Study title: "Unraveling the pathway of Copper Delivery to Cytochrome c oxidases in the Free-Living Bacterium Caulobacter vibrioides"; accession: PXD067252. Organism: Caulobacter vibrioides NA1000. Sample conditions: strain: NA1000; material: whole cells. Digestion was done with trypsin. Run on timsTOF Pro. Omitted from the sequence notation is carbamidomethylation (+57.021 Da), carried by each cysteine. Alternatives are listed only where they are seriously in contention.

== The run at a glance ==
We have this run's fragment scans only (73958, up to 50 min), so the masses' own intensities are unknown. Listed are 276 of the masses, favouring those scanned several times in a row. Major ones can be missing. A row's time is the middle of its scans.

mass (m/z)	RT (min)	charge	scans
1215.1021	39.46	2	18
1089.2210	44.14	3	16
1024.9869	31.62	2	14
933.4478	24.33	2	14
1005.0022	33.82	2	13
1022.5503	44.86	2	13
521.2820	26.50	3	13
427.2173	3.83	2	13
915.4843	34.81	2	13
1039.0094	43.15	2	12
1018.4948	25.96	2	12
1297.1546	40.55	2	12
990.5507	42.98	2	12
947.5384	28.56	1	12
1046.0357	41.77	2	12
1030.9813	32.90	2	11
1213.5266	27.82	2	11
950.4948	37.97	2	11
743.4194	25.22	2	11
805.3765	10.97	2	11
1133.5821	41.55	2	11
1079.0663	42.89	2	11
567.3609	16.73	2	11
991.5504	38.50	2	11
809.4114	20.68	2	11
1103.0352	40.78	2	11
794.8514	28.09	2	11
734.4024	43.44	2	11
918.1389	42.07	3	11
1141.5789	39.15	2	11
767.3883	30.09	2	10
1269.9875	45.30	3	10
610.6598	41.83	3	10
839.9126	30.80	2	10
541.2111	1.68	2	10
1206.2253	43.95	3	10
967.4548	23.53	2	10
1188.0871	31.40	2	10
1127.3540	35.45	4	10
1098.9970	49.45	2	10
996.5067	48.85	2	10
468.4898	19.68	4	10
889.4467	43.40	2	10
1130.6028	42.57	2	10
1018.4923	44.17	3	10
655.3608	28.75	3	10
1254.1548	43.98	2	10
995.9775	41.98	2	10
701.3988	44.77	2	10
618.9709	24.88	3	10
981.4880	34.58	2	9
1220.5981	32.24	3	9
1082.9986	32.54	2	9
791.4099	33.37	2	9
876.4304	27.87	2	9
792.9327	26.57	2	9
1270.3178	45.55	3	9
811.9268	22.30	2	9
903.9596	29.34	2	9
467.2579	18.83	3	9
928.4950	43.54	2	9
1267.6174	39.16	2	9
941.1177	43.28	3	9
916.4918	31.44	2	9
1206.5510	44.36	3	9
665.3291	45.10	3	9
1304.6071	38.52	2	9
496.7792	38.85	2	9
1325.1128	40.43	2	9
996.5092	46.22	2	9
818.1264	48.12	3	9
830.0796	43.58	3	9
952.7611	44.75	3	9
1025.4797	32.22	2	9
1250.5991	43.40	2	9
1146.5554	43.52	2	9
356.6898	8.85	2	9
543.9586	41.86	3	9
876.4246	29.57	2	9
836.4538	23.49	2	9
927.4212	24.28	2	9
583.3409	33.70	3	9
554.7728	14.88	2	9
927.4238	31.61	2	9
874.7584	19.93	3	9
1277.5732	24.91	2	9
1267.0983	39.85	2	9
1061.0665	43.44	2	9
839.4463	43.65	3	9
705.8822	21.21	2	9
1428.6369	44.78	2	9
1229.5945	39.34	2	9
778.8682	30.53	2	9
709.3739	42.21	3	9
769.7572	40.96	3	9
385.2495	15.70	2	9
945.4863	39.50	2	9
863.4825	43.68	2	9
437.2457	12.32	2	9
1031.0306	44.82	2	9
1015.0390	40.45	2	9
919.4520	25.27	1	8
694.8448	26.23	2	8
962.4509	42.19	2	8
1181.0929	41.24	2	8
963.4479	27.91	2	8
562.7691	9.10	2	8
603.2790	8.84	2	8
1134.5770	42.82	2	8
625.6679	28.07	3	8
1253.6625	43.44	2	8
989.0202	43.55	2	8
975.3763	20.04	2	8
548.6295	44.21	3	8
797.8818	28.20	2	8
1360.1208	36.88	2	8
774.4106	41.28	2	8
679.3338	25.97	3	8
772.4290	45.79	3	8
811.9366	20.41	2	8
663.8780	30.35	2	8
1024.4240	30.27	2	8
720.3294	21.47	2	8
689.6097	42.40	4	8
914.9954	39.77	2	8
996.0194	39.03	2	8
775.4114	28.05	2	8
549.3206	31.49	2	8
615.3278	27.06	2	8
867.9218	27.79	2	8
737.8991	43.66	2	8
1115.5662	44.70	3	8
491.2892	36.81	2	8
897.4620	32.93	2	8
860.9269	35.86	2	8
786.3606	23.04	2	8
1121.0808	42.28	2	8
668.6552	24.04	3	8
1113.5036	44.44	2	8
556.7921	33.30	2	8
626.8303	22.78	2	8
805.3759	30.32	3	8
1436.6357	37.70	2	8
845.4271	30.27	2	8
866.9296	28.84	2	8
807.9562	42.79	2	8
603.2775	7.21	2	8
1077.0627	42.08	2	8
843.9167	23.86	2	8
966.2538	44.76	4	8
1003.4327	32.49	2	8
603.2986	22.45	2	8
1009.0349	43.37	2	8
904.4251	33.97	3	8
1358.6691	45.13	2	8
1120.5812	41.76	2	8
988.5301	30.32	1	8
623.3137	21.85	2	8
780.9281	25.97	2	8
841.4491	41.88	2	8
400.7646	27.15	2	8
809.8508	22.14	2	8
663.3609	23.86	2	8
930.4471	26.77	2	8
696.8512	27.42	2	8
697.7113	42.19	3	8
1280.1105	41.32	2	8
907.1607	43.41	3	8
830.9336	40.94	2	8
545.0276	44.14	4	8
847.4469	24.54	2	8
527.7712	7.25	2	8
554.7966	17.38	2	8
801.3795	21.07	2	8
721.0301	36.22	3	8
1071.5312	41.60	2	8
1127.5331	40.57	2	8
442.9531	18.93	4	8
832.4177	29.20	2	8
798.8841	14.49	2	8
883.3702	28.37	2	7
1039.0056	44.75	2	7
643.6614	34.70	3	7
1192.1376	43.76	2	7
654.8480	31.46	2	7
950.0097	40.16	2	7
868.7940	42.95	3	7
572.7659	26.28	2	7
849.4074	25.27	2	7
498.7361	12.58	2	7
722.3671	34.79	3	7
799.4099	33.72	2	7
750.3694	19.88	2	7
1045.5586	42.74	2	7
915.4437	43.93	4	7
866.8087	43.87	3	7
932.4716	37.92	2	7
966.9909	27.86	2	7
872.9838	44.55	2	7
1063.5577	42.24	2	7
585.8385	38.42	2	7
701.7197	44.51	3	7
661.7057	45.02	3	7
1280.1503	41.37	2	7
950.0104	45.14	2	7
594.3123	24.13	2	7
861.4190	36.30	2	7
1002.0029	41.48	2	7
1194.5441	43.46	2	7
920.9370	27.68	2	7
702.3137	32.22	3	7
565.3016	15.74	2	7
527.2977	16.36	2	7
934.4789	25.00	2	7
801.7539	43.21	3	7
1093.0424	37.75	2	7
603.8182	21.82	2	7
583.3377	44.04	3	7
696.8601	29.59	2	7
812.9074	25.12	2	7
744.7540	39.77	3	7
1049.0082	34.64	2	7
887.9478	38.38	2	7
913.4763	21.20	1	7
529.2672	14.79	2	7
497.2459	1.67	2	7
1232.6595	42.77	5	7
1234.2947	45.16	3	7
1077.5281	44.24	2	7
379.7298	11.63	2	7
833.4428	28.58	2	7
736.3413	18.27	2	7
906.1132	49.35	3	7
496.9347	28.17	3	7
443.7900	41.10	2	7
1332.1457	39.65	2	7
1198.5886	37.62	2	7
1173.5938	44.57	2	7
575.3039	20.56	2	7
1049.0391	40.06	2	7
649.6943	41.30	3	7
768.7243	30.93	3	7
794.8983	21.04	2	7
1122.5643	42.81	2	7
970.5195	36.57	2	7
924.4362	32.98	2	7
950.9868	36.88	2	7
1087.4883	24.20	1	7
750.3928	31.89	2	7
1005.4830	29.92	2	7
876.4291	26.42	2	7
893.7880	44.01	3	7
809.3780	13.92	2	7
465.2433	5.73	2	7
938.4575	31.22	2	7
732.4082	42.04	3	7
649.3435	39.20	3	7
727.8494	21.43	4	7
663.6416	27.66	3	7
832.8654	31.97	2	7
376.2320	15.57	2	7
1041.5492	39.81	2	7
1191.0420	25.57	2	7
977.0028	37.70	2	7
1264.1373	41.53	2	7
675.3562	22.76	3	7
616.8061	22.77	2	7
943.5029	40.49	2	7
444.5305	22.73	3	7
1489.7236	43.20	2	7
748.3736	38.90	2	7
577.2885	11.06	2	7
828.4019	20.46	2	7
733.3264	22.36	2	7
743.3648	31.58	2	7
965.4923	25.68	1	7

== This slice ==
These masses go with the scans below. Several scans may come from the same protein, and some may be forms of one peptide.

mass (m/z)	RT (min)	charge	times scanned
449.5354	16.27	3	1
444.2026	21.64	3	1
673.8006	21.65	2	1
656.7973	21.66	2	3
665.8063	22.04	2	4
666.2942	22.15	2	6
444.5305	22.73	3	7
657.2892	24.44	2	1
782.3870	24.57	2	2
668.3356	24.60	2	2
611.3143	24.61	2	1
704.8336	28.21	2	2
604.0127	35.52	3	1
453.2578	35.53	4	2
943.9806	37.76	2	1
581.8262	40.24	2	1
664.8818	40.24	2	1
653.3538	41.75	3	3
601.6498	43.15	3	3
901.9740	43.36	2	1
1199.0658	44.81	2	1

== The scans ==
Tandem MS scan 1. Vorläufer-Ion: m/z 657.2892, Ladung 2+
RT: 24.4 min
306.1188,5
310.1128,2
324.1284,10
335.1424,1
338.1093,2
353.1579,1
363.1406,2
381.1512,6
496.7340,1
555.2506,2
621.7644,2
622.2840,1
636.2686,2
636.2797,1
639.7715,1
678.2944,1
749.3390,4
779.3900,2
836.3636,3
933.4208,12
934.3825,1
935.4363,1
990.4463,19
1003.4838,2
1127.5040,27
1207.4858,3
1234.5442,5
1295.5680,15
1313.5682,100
Fragment ions: b3-H2O = 306.1188 | internal-DHG = 310.1128 | b3 = 324.1284 | a4 = 353.1579 | b4-H2O = 363.1406 | b4 = 381.1512 | y11-H2O²⁺ = 555.2506 | y12²⁺ = 621.7644 | b7 = 636.2686 | y6 = 678.2944 | y7 = 749.3390 | y8 = 836.3636 | y9 = 933.4208 | y10 = 990.4463 | y11 = 1127.5040 | parent = 1313.5682
Match: ADHGPSAN(-17.03)GMAFR (confidence 65%)
Protein: 4-hydroxyphenylpyruvate dioxygenase (CCNA_02616, A0A0H3CB33), if the peptide is right

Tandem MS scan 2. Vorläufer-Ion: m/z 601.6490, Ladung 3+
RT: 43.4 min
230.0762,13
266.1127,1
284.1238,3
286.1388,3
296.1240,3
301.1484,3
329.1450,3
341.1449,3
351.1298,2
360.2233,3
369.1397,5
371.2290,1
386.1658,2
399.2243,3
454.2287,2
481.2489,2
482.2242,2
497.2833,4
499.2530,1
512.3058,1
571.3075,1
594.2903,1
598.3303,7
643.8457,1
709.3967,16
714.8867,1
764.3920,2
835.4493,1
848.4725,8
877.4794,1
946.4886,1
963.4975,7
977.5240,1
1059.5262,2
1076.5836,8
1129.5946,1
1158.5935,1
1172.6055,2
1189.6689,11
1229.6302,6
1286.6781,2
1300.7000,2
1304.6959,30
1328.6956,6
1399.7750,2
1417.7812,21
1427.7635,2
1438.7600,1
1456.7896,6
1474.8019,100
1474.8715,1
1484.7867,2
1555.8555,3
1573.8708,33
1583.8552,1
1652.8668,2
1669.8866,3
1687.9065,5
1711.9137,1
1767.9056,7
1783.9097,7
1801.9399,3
Fragment ions: b2 = 230.0762 | internal-GLD = 286.1388 | a3 = 301.1484 | b3 = 329.1450 | y3 = 360.2233 | b4-NH3 = 369.1397 | b4 = 386.1658 | internal-GLDL = 399.2243 | b5-NH3 = 482.2242 | y4 = 497.2833 | b5 = 499.2530 | y5 = 598.3303 | y11-H2O²⁺ = 643.8457 | y12²⁺ = 709.3967 | y7 = 848.4725 | y8 = 963.4975 | y9 = 1076.5836 | y10 = 1189.6689 | y11-H2O = 1286.6781 | y11 = 1304.6959 | y12-H2O = 1399.7750 | y12 = 1417.7812 | y13-H2O = 1456.7896 | y13 = 1474.8019 | y14-H2O = 1555.8555 | y14 = 1573.8708
Match: NN(+0.98)VGLDLLDHLTHNVK (confidence 70%); N(+0.98)NVGLDLLDHLTHNVK (confidence 25%)
Protein: 4-hydroxyphenylpyruvate dioxygenase (CCNA_02616, A0A0H3CB33)

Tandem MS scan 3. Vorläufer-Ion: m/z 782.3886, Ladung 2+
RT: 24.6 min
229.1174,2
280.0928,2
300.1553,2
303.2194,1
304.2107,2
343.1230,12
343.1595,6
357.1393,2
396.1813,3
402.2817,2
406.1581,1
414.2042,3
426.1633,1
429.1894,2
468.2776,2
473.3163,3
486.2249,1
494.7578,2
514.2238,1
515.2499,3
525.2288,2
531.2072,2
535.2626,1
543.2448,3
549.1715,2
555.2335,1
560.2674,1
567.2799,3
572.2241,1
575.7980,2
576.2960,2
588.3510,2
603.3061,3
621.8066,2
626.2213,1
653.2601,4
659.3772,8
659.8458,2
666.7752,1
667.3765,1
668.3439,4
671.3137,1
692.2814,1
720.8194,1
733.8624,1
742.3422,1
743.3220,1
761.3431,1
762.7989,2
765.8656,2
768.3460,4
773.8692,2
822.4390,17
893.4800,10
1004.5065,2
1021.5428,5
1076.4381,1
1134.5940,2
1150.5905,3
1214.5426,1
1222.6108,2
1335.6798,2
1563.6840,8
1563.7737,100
Fragment ions: b2 = 229.1174 | y2 = 303.2194 | b3 = 343.1595 | b4-H2O = 396.1813 | y3 = 402.2817 | b4 = 414.2042 | y4 = 473.3163 | a5 = 515.2499 | b5-H2O = 525.2288 | b5 = 543.2448 | y10-NH3²⁺ = 567.2799 | y10²⁺ = 575.7980 | y10²⁺ isotope = 576.2960 | y5 = 588.3510 | y6 = 659.3772 | y12²⁺ = 668.3439 | b7 = 742.3422 | parent-NH3²⁺ = 773.8692 | y7 = 822.4390 | y8 = 893.4800 | y9-NH3 = 1004.5065 | y9 = 1021.5428 | y10 = 1150.5905 | y12 = 1335.6798 | parent = 1563.7737
Match: VENAEQAYADAVKR (confidence 99%)
Protein: 4-hydroxyphenylpyruvate dioxygenase (CCNA_02616, A0A0H3CB33)

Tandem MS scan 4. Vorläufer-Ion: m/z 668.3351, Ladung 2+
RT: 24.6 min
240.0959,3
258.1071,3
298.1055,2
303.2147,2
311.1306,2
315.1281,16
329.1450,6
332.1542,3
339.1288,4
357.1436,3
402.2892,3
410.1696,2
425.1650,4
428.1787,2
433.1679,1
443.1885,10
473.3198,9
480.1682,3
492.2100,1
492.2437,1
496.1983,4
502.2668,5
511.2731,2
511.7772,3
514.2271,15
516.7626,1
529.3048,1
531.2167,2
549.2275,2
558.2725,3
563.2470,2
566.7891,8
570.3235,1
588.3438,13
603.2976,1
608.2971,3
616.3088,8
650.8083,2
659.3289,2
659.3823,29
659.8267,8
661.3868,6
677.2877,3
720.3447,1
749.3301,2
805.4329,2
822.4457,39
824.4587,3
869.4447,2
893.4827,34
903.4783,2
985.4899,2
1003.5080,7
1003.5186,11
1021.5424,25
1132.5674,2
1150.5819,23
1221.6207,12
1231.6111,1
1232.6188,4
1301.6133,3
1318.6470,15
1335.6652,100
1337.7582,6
Compared with scan 3, this peptide measures about 228.11 Da lighter. Shared peaks include that scan's y2, y4, y5, y6, y7, y8, y9 and y10. Moved by the same mass: scan 3's b7 to 514.2271 (b5 here).
Fragment ions: internal-EQ-H2O = 240.0959 | internal-EQ = 258.1071 | b3-NH3 = 298.1055 | y2 = 303.2147 | b3 = 315.1281 | internal-AEQ = 329.1450 | b4 = 443.1885 | y4 = 473.3198 | internal-EQAY = 492.2100 | y9-H2O²⁺ = 502.2668 | y9²⁺ = 511.2731 | b5 = 514.2271 | y10-H2O²⁺ = 566.7891 | y5 = 588.3438 | parent-H2O²⁺ = 659.3289 | y6 = 659.3823 | parent-NH3²⁺ = 659.8267 | b6 = 677.2877 | y7 = 822.4457 | y8 = 893.4827 | y9 = 1021.5424 | y10-H2O = 1132.5674 | y10 = 1150.5819 | y11 = 1221.6207 | parent = 1335.6652
Match: NAEQAYADAVKR (confidence 99%)
Protein: 4-hydroxyphenylpyruvate dioxygenase (CCNA_02616, A0A0H3CB33)

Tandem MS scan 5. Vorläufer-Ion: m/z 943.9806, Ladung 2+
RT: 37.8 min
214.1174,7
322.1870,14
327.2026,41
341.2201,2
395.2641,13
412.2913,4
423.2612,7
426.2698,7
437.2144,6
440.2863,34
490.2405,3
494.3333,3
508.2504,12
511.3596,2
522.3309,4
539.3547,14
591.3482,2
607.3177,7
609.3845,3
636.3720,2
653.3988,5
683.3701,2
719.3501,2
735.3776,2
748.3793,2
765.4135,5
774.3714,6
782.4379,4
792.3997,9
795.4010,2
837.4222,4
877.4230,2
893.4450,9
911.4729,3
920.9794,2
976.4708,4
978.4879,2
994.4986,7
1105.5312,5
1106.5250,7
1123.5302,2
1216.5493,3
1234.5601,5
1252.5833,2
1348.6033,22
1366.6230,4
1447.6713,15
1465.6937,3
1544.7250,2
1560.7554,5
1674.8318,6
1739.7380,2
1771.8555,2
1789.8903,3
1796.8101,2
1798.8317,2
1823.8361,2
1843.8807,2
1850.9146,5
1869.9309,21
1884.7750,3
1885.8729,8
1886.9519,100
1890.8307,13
Fragment ions: b2 = 214.1174 | y2 = 322.1870 | b3 = 327.2026 | internal-NLI = 341.2201 | a4 = 412.2913 | b4-NH3 = 423.2612 | y3 = 437.2144 | b4 = 440.2863 | y4-H2O = 490.2405 | y4 = 508.2504 | a5 = 511.3596 | b5-NH3 = 522.3309 | b5 = 539.3547 | y5 = 607.3177 | b6-NH3 = 636.3720 | b6 = 653.3988 | y6 = 735.3776 | b7-NH3 = 765.4135 | b7 = 782.4379 | y7 = 792.3997 | y15²⁺ = 837.4222 | y8 = 893.4450 | b8 = 911.4729 | y9 = 976.4708 | y10 = 1105.5312 | y10 isotope = 1106.5250 | y11-H2O = 1216.5493 | y11 = 1234.5601 | y12 = 1348.6033 | y13 = 1447.6713 | y14 = 1560.7554 | parent = 1886.9519
Match: VNLIVNEET(-18.01)TGQVADFR (confidence 60%); VNLIVNEE(-18.01)TTGQVADFR (confidence 25%)
Protein: 4-hydroxyphenylpyruvate dioxygenase (CCNA_02616, A0A0H3CB33)

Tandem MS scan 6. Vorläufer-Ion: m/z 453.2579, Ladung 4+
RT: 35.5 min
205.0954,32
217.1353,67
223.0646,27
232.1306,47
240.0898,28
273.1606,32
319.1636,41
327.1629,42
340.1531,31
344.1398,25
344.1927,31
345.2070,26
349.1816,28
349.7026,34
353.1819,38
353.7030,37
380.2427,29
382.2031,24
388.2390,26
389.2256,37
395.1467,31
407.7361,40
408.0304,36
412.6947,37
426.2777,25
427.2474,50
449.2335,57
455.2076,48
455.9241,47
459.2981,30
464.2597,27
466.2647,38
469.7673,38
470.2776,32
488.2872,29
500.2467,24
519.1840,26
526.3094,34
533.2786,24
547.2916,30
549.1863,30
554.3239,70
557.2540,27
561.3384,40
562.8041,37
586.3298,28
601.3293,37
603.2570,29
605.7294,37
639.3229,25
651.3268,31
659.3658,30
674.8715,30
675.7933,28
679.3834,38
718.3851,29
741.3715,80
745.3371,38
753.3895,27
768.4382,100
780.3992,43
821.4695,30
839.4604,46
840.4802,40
Fragment ions: y3 = 345.2070 | b4 = 427.2474 | y4-H2O = 464.2597 | y9²⁺ = 469.7673 | y11-H2O²⁺ = 562.8041 | y6-H2O = 679.3834 | y8 = 839.4604
Match: ALIEQLGFVAASKHPTK (confidence 90%)
Protein: 4-hydroxyphenylpyruvate dioxygenase (CCNA_02616, A0A0H3CB33)

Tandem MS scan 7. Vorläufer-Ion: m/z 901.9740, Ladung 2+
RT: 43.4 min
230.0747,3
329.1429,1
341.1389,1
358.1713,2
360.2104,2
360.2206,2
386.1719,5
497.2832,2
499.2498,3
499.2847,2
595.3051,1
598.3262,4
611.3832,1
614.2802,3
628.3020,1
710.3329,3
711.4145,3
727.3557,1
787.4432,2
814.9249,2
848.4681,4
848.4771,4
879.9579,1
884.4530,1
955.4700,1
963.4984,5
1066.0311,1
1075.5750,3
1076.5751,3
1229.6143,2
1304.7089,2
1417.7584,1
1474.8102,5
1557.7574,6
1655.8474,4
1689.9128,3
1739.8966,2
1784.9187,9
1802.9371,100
Fragment ions: b2 = 230.0747 | b3 = 329.1429 | a4 = 358.1713 | y3 = 360.2206 | b4 = 386.1719 | y4 = 497.2832 | b5 = 499.2498 | y5 = 598.3262 | b6 = 614.2802 | b7-NH3 = 710.3329 | y6 = 711.4145 | b7 = 727.3557 | y14²⁺ = 787.4432 | y7 = 848.4771 | b9 = 955.4700 | y8 = 963.4984 | y9 = 1076.5751 | y11 = 1304.7089 | y12 = 1417.7584 | y13 = 1474.8102 | b14 = 1557.7574 | parent = 1802.9371
Match: N(+0.98)NVGLDLLDHLTHNVK (confidence 55%); NN(+0.98)VGLDLLDHLTHNVK (confidence 45%)
Protein: 4-hydroxyphenylpyruvate dioxygenase (CCNA_02616, A0A0H3CB33)

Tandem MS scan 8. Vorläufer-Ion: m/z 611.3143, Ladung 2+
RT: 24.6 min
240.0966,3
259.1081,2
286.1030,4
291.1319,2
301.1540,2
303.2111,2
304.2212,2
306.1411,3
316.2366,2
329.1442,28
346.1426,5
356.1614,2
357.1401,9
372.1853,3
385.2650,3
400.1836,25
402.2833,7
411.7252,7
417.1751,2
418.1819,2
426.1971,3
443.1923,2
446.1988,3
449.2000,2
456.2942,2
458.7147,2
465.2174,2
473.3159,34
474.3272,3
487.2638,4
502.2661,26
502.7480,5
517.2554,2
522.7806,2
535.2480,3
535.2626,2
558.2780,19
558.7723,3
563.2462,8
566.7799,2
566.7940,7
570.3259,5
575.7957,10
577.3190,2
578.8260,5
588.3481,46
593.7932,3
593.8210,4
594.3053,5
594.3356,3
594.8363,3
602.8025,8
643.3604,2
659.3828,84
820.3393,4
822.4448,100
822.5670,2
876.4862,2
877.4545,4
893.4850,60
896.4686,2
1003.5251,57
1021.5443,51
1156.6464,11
Against scan 4, this peptide measures about 114.04 Da lighter. Recurring here: that scan's y2, y4, y5, y6, y7, y8 and y9. Moved by the same mass: scan 4's b4 to 329.1442 (b3 here), b5 to 400.1836 (b4 here), b6 to 563.2462 (b5 here).
Fragment ions: a3 = 301.1540 | y2 = 303.2111 | b3 = 329.1442 | a4 = 372.1853 | b4 = 400.1836 | y3 = 402.2833 | y7²⁺ = 411.7252 | y4-NH3 = 456.2942 | y4 = 473.3159 | y9-H2O²⁺ = 502.2661 | a5 = 535.2480 | b5 = 563.2462 | y10-H2O²⁺ = 566.7940 | y5-H2O = 570.3259 | y10²⁺ = 575.7957 | y5 = 588.3481 | parent-NH3²⁺ = 602.8025 | y6 = 659.3828 | b8 = 820.3393 | y7 = 822.4448 | y8 = 893.4850 | y9-H2O = 1003.5251 | y9 = 1021.5443
Match: AEQAYADAVKR (confidence 99%)
Protein: 4-hydroxyphenylpyruvate dioxygenase (CCNA_02616, A0A0H3CB33)

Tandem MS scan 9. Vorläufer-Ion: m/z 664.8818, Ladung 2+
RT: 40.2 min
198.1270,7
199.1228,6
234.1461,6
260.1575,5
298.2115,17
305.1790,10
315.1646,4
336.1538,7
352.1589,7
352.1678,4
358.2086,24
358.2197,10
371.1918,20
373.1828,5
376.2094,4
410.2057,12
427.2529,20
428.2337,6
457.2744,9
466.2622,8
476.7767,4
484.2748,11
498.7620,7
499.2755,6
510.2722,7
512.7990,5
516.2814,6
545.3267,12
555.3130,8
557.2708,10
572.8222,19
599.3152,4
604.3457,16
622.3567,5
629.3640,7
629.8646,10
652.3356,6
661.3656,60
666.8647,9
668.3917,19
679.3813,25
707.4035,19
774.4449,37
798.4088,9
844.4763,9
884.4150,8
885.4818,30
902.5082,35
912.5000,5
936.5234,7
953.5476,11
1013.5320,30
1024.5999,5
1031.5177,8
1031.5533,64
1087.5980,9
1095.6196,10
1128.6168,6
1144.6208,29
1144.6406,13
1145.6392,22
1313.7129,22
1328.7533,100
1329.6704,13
Fragment ions: no ion series assigned
Match: no peptide assigned

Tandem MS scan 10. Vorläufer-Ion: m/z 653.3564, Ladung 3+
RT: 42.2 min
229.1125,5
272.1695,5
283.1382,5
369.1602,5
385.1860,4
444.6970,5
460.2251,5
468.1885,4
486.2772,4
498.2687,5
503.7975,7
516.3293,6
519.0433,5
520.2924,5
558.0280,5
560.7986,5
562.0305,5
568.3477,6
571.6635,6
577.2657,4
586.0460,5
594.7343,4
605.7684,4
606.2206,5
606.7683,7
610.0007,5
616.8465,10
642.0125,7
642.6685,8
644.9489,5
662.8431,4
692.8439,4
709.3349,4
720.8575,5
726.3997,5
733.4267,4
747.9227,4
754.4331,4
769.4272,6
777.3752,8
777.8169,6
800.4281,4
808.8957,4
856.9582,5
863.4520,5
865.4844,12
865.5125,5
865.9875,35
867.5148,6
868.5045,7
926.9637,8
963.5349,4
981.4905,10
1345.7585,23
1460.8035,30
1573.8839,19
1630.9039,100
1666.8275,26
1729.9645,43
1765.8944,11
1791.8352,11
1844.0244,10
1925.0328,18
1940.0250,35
Fragment ions: b4 = 385.1860 | b5 = 498.2687 | y4 = 516.3293 | y10²⁺ = 616.8465 | y6 = 754.4331 | y15²⁺ = 865.4844 | y7 = 867.5148 | y11 = 1345.7585 | y12 = 1460.8035 | y13 = 1573.8839 | y14 = 1630.9039 | y15 = 1729.9645 | y16 = 1844.0244
Match: NNVGLDLLDHLTHNVKR (confidence 99%)
Protein: 4-hydroxyphenylpyruvate dioxygenase (CCNA_02616, A0A0H3CB33)

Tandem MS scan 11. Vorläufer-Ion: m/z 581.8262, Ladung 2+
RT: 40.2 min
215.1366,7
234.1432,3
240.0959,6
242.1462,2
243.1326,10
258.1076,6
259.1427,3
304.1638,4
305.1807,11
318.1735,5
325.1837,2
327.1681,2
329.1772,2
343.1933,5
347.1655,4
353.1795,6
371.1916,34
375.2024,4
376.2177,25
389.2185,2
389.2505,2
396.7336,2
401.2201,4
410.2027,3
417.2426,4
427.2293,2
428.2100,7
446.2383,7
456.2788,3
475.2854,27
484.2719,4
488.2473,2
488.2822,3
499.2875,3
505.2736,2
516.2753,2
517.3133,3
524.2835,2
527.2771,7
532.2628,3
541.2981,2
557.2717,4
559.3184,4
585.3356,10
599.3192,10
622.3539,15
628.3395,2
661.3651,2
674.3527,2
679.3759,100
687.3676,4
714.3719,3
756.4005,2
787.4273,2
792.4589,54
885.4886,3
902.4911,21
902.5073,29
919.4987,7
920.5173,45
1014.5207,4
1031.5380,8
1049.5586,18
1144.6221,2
Fragment ions: a2 = 215.1366 | y2 = 234.1432 | internal-EQ-H2O = 240.0959 | b2 = 243.1326 | internal-EQ = 258.1076 | internal-GFV = 304.1638 | y3 = 305.1807 | a3 = 343.1933 | b3-H2O = 353.1795 | b3 = 371.1916 | internal-GFVA = 375.2024 | y4 = 376.2177 | internal-FVAA = 389.2185 | y8²⁺ = 396.7336 | internal-EQLG = 428.2100 | internal-QLGF = 446.2383 | a4 = 456.2788 | y5 = 475.2854 | b4 = 484.2719 | y10-H2O²⁺ = 516.2753 | b5 = 541.2981 | y6 = 622.3539 | y7-H2O = 661.3651 | y7 = 679.3759 | b7 = 787.4273 | y8 = 792.4589 | y9-H2O = 902.5073 | y9 = 920.5173 | y10 = 1049.5586
Match: IEQLGFVAASK (confidence 99%)
Protein: 4-hydroxyphenylpyruvate dioxygenase (CCNA_02616, A0A0H3CB33)

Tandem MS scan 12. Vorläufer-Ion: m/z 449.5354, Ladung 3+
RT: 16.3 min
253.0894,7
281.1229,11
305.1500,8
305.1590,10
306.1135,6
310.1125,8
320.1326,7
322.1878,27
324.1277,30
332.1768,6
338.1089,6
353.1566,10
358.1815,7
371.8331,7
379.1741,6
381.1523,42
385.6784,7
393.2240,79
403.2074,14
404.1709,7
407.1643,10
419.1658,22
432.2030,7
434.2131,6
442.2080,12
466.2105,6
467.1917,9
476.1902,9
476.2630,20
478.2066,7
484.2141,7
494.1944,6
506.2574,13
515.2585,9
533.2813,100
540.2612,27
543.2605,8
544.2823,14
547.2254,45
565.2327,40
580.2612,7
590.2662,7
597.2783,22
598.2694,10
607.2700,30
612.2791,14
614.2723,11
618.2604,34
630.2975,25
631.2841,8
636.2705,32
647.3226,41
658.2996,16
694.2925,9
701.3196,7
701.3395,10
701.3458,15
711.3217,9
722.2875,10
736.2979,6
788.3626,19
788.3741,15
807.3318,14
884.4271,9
Fragment ions: y2-NH3 = 305.1590 | internal-DHG = 310.1125 | y2 = 322.1878 | b3 = 324.1277 | a4 = 353.1566 | internal-HGPS = 379.1741 | b4 = 381.1523 | y3 = 393.2240 | b9²⁺ = 404.1709 | internal-DHGP = 407.1643 | y4-CH4SO = 476.2630 | b5 = 478.2066 | y5-CH4SO = 533.2813 | y4 = 540.2612 | b6-H2O = 547.2254 | b6 = 565.2327 | y5-NH3 = 580.2612 | y5 = 597.2783 | b7-H2O = 618.2604 | b7 = 636.2705 | y6-CH4SO = 647.3226 | y6-NH3 = 694.2925 | y6 = 711.3217 | b9 = 807.3318
Match: ADHGPSANGM(+15.99)AFR (confidence 99%)
Protein: 4-hydroxyphenylpyruvate dioxygenase (CCNA_02616, A0A0H3CB33)

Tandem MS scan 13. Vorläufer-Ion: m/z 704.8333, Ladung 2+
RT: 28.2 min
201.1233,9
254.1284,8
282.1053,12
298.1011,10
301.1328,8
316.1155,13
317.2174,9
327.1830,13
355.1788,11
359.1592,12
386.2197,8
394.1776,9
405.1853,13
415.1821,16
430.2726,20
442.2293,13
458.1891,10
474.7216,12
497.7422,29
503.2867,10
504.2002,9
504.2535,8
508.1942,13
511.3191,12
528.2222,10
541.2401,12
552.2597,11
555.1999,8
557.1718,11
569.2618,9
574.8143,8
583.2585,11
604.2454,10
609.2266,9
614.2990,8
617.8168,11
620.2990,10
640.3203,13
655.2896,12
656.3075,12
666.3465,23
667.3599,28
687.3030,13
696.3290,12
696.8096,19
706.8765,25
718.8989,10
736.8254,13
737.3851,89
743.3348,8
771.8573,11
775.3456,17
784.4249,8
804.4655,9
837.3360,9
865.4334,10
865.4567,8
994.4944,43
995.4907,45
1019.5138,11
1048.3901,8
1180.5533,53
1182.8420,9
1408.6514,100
Fragment ions: a2 = 201.1233 | internal-EN(+0.98)A-H2O = 298.1011 | internal-EN(+0.98)A = 316.1155 | y3 = 317.2174 | b4 = 415.1821 | y9²⁺ = 497.7422 | y5 = 503.2867 | y12²⁺ = 655.2896 | y6 = 666.3465 | parent-NH3²⁺ = 696.3290 | y7 = 737.3851 | b7 = 743.3348 | y8 = 865.4334 | y9 = 994.4944 | y9 isotope = 995.4907 | y11 = 1180.5533 | parent = 1408.6514
Match: VEN(+0.98)AEQAYADAVK (confidence 98%)
Protein: 4-hydroxyphenylpyruvate dioxygenase (CCNA_02616, A0A0H3CB33)

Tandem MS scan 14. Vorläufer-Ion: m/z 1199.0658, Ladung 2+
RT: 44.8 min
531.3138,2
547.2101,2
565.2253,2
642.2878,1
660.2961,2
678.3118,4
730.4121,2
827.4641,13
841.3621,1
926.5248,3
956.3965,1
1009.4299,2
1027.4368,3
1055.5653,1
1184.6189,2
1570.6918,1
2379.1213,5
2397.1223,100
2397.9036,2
Fragment ions: y5 = 531.3138 | b6-H2O = 547.2101 | b6 = 565.2253 | b7-H2O = 660.2961 | b7 = 678.3118 | y8 = 730.4121 | y9 = 827.4641 | b8 = 841.3621 | y10 = 926.5248 | b9 = 956.3965 | b10-H2O = 1009.4299 | b10 = 1027.4368 | y11 = 1055.5653 | y12 = 1184.6189 | b14 = 1570.6918 | parent = 2397.1223
Match: YGDAGTIYDAWEQ(+0.98)VPGAALAEAK (confidence 99%)
Protein: 4-hydroxyphenylpyruvate dioxygenase (CCNA_02616, A0A0H3CB33)

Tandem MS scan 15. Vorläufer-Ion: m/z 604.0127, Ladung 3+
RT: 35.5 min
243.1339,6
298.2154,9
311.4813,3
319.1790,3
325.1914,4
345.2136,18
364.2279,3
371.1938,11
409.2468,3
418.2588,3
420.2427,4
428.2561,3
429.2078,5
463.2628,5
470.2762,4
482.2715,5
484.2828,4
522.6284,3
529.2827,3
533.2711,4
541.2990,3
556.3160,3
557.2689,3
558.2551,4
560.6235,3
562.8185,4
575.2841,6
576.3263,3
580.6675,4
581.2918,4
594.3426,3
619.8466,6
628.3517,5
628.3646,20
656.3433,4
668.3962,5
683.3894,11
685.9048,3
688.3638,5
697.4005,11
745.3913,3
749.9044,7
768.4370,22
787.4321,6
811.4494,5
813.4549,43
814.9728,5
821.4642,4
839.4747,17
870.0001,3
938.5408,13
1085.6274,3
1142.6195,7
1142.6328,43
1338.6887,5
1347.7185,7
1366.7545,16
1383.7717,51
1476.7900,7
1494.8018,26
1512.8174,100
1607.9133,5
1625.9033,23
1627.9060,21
Fragment ions: internal-IE = 243.1339 | b3 = 298.2154 | y3 = 345.2136 | internal-IEQ = 371.1938 | b4-H2O = 409.2468 | y8²⁺ = 420.2427 | y4 = 482.2715 | y11-H2O²⁺ = 562.8185 | y12-NH3²⁺ = 619.8466 | y12²⁺ = 628.3646 | b6 = 668.3962 | y13-H2O²⁺ = 683.3894 | y6 = 697.4005 | y7 = 768.4370 | y15²⁺ = 813.4549 | y8-H2O = 821.4642 | y8 = 839.4747 | y16²⁺ = 870.0001 | y9 = 938.5408 | y11 = 1142.6328 | y13-NH3 = 1366.7545 | y13 = 1383.7717 | y14-H2O = 1494.8018 | y14 = 1512.8174 | y15 = 1625.9033
Match: ALIEQLGFVAASKHPTK (confidence 99%)
Protein: 4-hydroxyphenylpyruvate dioxygenase (CCNA_02616, A0A0H3CB33)

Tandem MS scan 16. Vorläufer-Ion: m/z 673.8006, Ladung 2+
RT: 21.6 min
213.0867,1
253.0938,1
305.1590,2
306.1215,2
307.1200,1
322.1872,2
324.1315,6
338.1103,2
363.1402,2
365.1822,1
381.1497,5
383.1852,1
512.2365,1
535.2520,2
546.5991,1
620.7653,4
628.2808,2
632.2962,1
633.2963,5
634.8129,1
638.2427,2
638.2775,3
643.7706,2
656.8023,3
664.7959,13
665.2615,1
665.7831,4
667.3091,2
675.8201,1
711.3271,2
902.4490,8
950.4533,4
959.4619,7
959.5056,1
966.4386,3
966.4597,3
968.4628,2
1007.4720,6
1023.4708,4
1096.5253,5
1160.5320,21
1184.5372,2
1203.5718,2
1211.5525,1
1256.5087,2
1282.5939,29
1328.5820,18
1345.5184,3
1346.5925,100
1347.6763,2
The same neutral mass as scan 12, in a different charge state, but 5 min later. Shared peaks include that scan's b3, b4, y2 and y6.
Fragment ions: y2-NH3 = 305.1590 | b3-H2O = 306.1215 | y2 = 322.1872 | b3 = 324.1315 | b4-H2O = 363.1402 | b4 = 381.1497 | y10²⁺ = 512.2365 | y12²⁺ = 638.2775 | parent-H2O²⁺ = 664.7959 | y6 = 711.3271 | y9-CH4SO = 902.4490 | y9 = 966.4386 | y10 = 1023.4708 | y11-CH4SO = 1096.5253 | y11 = 1160.5320 | y12-CH4SO = 1211.5525 | parent = 1346.5925
Match: ADHGPSANGM(+15.99)AFR (confidence 99%)
Protein: 4-hydroxyphenylpyruvate dioxygenase (CCNA_02616, A0A0H3CB33)

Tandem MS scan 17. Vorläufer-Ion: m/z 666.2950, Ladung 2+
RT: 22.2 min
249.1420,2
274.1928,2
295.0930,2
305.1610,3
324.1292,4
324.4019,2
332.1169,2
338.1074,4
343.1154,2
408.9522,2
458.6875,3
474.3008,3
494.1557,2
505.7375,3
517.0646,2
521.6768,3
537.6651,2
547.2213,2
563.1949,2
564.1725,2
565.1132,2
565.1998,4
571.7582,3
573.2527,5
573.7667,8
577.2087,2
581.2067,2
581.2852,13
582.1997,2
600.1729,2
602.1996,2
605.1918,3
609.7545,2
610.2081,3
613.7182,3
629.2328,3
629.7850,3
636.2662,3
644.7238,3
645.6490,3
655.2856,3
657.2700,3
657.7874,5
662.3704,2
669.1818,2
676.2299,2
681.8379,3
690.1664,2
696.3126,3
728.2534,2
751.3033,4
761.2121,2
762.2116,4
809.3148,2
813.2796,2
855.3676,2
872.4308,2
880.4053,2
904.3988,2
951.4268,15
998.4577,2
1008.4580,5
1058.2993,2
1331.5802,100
Compared with scan 12, the neutral mass is about 15.01 Da lighter. The peaks in common include that scan's b3 and b7. Shifted by that mass: scan 12's y6 to 696.3126.
Fragment ions: y2-NH3 = 305.1610 | b3 = 324.1292 | b6-H2O = 547.2213 | y11²⁺ = 573.2527 | y5 = 581.2852 | b7 = 636.2662 | parent-NH3²⁺ = 657.7874 | y6 = 696.3126 | b8 = 751.3033 | y9 = 951.4268 | y10 = 1008.4580 | parent = 1331.5802
Match: ADHGPSAN(+0.98)GMAFR (confidence 70%)
Protein: 4-hydroxyphenylpyruvate dioxygenase (CCNA_02616, A0A0H3CB33), if the peptide is right

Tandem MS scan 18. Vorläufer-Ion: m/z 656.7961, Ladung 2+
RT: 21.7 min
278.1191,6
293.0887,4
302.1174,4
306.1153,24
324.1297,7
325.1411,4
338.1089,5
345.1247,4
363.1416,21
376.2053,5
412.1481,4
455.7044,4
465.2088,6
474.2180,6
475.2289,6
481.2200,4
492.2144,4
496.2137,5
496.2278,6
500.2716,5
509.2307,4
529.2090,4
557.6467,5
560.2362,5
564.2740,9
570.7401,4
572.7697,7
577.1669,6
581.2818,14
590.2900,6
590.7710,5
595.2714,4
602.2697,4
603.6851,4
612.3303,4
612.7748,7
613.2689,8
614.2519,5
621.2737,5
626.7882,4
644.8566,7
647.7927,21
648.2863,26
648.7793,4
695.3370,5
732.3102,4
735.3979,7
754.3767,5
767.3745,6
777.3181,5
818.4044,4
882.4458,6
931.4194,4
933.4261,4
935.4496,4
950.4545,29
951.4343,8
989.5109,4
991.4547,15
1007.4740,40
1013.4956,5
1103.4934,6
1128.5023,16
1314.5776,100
Fragment ions: b3 = 306.1153 | b4-H2O = 345.1247 | b4 = 363.1416 | y3-NH3 = 376.2053 | b11²⁺ = 496.2137 | b6-H2O = 529.2090 | y11²⁺ = 572.7697 | y5 = 581.2818 | y12-NH3²⁺ = 612.7748 | y12²⁺ = 621.2737 | parent-H2O²⁺ = 647.7927 | parent-NH3²⁺ = 648.2863 | y6 = 695.3370 | b8 = 732.3102 | y9-NH3 = 933.4261 | y9 = 950.4545 | y10 = 1007.4740
Match: AD(-18.01)HGPSANGMAFR (confidence 90%)
Protein: 4-hydroxyphenylpyruvate dioxygenase (CCNA_02616, A0A0H3CB33)

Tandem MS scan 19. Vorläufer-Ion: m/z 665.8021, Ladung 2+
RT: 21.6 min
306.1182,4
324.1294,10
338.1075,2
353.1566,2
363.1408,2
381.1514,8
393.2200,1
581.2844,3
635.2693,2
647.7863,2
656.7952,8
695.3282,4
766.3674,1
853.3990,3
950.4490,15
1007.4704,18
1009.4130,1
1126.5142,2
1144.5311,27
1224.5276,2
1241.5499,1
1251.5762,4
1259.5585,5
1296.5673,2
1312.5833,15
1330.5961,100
Against scan 12, the neutral mass is about 15.99 Da lighter. The peaks in common include scan 12's b3, b4 and y3. Shifted by that mass: scan 12's y5 to 581.2844, y6 to 695.3282.
Fragment ions: b3-H2O = 306.1182 | b3 = 324.1294 | a4 = 353.1566 | b4-H2O = 363.1408 | b4 = 381.1514 | y3 = 393.2200 | y5 = 581.2844 | parent-H2O²⁺ = 656.7952 | y6 = 695.3282 | y7 = 766.3674 | y8 = 853.3990 | y9 = 950.4490 | y10 = 1007.4704 | b11 = 1009.4130 | y11-H2O = 1126.5142 | y11 = 1144.5311 | y12-H2O = 1241.5499 | y12 = 1259.5585 | parent = 1330.5961
Match: ADHGPSANGMAFR (confidence 99%)
Protein: 4-hydroxyphenylpyruvate dioxygenase (CCNA_02616, A0A0H3CB33)

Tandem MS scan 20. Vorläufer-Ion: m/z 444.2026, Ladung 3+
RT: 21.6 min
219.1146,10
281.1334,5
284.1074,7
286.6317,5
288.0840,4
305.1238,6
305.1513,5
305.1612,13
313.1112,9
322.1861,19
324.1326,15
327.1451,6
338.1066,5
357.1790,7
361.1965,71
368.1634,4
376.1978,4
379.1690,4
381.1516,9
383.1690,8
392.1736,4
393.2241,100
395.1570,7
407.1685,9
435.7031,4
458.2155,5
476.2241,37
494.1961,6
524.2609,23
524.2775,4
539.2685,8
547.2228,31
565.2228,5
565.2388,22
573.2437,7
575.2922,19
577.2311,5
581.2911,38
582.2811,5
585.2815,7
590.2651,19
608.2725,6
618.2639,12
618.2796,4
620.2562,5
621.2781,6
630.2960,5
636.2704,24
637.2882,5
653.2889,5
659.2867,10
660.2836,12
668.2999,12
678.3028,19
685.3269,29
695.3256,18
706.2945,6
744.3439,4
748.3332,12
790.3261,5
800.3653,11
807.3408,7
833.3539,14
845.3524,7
The same neutral mass as scan 19, at another charge and at about the same time. The peaks in common include scan 19's b3, b4, y3, y5 and y6.
Fragment ions: internal-AF = 219.1146 | y2-NH3 = 305.1612 | y2 = 322.1861 | b3 = 324.1326 | y3-NH3 = 376.1978 | internal-HGPS = 379.1690 | b4 = 381.1516 | y3 = 393.2241 | internal-DHGP = 407.1685 | y4 = 524.2609 | b6-H2O = 547.2228 | b6 = 565.2388 | y5 = 581.2911 | b7-H2O = 618.2639 | y12-H2O²⁺ = 621.2781 | b7 = 636.2704 | y6-NH3 = 678.3028 | y6 = 695.3256 | b9-NH3 = 790.3261 | b9 = 807.3408
Match: ADHGPSANGMAFR (confidence 99%)
Protein: 4-hydroxyphenylpyruvate dioxygenase (CCNA_02616, A0A0H3CB33)

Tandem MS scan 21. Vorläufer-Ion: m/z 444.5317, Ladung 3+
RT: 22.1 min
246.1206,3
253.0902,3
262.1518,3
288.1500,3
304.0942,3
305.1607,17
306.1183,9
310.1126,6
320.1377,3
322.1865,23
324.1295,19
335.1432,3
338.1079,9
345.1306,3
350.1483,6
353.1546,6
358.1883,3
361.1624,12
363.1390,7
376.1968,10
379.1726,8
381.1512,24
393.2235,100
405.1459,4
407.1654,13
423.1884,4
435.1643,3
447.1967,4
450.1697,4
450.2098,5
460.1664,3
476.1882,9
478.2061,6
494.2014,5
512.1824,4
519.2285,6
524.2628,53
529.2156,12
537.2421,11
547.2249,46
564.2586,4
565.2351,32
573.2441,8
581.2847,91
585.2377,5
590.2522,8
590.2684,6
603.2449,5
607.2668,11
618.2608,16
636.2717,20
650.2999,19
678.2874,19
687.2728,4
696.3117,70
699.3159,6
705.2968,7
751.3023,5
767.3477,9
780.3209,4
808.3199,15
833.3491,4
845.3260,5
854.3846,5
Relative to scan 19, the neutral mass is about 0.98 Da heavier. Recurring here: that scan's b3, b4, y3 and y5. Shifted by that mass: scan 19's y6 to 696.3117, y7 to 767.3477, y8 to 854.3846.
Fragment ions: internal-DH = 253.0902 | internal-N(+0.98)GM = 304.0942 | y2-NH3 = 305.1607 | b3-H2O = 306.1183 | internal-DHG = 310.1126 | y2 = 322.1865 | b3 = 324.1295 | a4 = 353.1546 | b4-H2O = 363.1390 | y3-NH3 = 376.1968 | internal-HGPS = 379.1726 | b4 = 381.1512 | y3 = 393.2235 | internal-DHGP = 407.1654 | a5 = 450.2098 | b5 = 478.2061 | y4 = 524.2628 | a6 = 537.2421 | b6-H2O = 547.2249 | y5-NH3 = 564.2586 | b6 = 565.2351 | y5 = 581.2847 | b7-H2O = 618.2608 | b7 = 636.2717 | y6 = 696.3117 | b8 = 751.3023 | y7 = 767.3477 | a9 = 780.3209 | b9 = 808.3199 | y8 = 854.3846
Match: ADHGPSAN(+0.98)GMAFR (confidence 99%)
Protein: 4-hydroxyphenylpyruvate dioxygenase (CCNA_02616, A0A0H3CB33)

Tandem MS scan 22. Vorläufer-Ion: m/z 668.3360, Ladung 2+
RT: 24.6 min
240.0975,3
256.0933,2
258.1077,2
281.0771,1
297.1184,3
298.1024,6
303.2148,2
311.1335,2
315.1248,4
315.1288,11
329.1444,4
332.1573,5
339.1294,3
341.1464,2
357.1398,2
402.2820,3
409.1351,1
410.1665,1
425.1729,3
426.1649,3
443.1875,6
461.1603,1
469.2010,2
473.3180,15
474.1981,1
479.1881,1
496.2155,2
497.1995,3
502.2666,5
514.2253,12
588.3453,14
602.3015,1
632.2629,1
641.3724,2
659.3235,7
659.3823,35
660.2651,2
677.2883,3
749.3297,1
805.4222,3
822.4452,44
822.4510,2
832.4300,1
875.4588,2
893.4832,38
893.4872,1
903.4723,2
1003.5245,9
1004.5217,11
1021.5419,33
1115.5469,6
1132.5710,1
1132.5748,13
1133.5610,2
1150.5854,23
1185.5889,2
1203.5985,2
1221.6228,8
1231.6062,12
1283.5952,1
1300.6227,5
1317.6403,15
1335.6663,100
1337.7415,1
Same precursor as scan 4 and at about the same time. Shared peaks include that scan's y4, y5, y6, y7, y8, y9, y10 and y11.
Fragment ions: internal-EQ-H2O = 240.0975 | internal-EQ = 258.1077 | b3-H2O = 297.1184 | b3-NH3 = 298.1024 | y2 = 303.2148 | internal-AEQ-H2O = 311.1335 | b3 = 315.1288 | internal-AEQ = 329.1444 | y3 = 402.2820 | b4-H2O = 425.1729 | b4-NH3 = 426.1649 | b4 = 443.1875 | y4 = 473.3180 | b5-H2O = 496.2155 | b5-NH3 = 497.1995 | y9-H2O²⁺ = 502.2666 | b5 = 514.2253 | y5 = 588.3453 | y6-H2O = 641.3724 | y6 = 659.3823 | b6-NH3 = 660.2651 | b6 = 677.2883 | y7-NH3 = 805.4222 | y7 = 822.4452 | y8 = 893.4832 | y9-H2O = 1003.5245 | y9-NH3 = 1004.5217 | y9 = 1021.5419 | y10-H2O = 1132.5748 | y10-NH3 = 1133.5610 | y10 = 1150.5854 | y11 = 1221.6228 | parent = 1335.6663
Match: NAEQAYADAVKR (confidence 99%)
Protein: 4-hydroxyphenylpyruvate dioxygenase (CCNA_02616, A0A0H3CB33)

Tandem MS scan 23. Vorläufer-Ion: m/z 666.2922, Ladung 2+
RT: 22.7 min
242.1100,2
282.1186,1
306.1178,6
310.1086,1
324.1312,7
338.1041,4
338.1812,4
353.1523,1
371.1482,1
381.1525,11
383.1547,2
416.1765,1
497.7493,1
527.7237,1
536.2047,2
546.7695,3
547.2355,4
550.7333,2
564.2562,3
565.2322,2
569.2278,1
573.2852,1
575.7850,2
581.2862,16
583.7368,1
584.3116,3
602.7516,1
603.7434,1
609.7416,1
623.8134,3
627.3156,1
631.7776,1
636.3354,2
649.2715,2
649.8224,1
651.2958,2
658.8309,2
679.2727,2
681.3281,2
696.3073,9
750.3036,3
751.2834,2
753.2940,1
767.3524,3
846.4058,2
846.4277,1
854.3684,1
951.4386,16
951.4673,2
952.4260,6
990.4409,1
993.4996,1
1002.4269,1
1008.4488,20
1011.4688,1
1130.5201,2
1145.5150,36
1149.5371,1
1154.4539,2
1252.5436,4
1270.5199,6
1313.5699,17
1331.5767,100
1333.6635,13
Same neutral mass as scan 21, at another charge. Shared peaks include scan 21's b3, b4, b6, y5, y6, y7 and y8.
Fragment ions: b3-H2O = 306.1178 | b3 = 324.1312 | b4 = 381.1525 | b6-H2O = 547.2355 | y5-NH3 = 564.2562 | b6 = 565.2322 | y5 = 581.2862 | y6 = 696.3073 | y7 = 767.3524 | y8 = 854.3684 | y9 = 951.4386 | y10-H2O = 990.4409 | y10 = 1008.4488 | y11 = 1145.5150 | parent = 1331.5767
Match: ADHGPSAN(+0.98)GMAFR (confidence 90%)
Protein: 4-hydroxyphenylpyruvate dioxygenase (CCNA_02616, A0A0H3CB33)

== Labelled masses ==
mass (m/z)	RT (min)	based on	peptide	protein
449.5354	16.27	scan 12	ADHGPSANGM(+15.99)AFR	4-hydroxyphenylpyruvate dioxygenase (A0A0H3CB33)
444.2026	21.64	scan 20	ADHGPSANGMAFR	4-hydroxyphenylpyruvate dioxygenase (A0A0H3CB33)
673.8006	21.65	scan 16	ADHGPSANGM(+15.99)AFR	4-hydroxyphenylpyruvate dioxygenase (A0A0H3CB33)
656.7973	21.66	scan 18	AD(-18.01)HGPSANGMAFR	4-hydroxyphenylpyruvate dioxygenase (A0A0H3CB33)
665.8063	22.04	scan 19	ADHGPSANGMAFR	4-hydroxyphenylpyruvate dioxygenase (A0A0H3CB33)
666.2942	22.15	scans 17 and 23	ADHGPSAN(+0.98)GMAFR	4-hydroxyphenylpyruvate dioxygenase (A0A0H3CB33)
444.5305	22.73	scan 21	ADHGPSAN(+0.98)GMAFR	4-hydroxyphenylpyruvate dioxygenase (A0A0H3CB33)
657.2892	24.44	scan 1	ADHGPSAN(-17.03)GMAFR (uncertain)	4-hydroxyphenylpyruvate dioxygenase (A0A0H3CB33), if the peptide is right
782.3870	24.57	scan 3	VENAEQAYADAVKR	4-hydroxyphenylpyruvate dioxygenase (A0A0H3CB33)
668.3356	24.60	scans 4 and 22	NAEQAYADAVKR	4-hydroxyphenylpyruvate dioxygenase (A0A0H3CB33)
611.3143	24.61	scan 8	AEQAYADAVKR	4-hydroxyphenylpyruvate dioxygenase (A0A0H3CB33)
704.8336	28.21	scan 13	VEN(+0.98)AEQAYADAVK	4-hydroxyphenylpyruvate dioxygenase (A0A0H3CB33)
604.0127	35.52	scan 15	ALIEQLGFVAASKHPTK	4-hydroxyphenylpyruvate dioxygenase (A0A0H3CB33)
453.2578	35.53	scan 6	ALIEQLGFVAASKHPTK	4-hydroxyphenylpyruvate dioxygenase (A0A0H3CB33)
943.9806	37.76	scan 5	VNLIVNEET(-18.01)TGQVADFR (site uncertain)	4-hydroxyphenylpyruvate dioxygenase (A0A0H3CB33)
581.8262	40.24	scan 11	IEQLGFVAASK	4-hydroxyphenylpyruvate dioxygenase (A0A0H3CB33)
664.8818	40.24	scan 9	not assigned	-
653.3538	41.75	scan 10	NNVGLDLLDHLTHNVKR	4-hydroxyphenylpyruvate dioxygenase (A0A0H3CB33)
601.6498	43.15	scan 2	NN(+0.98)VGLDLLDHLTHNVK (site uncertain)	4-hydroxyphenylpyruvate dioxygenase (A0A0H3CB33)
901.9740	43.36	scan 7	N(+0.98)NVGLDLLDHLTHNVK (site uncertain)	4-hydroxyphenylpyruvate dioxygenase (A0A0H3CB33)
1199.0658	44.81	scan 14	YGDAGTIYDAWEQ(+0.98)VPGAALAEAK	4-hydroxyphenylpyruvate dioxygenase (A0A0H3CB33)

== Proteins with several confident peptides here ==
- Scans 2, 3, 4, 5, 6, 7, 8, 10, 11, 12, 13, 14, 15, 16, 18, 19, 20, 21, 22 and 23: 11 peptides of 4-hydroxyphenylpyruvate dioxygenase (CCNA_02616, A0A0H3CB33). These scans cover residues 30-46, 56-99 and 132-171 of its 357 residues. Scans 1 and 17 may belong here too.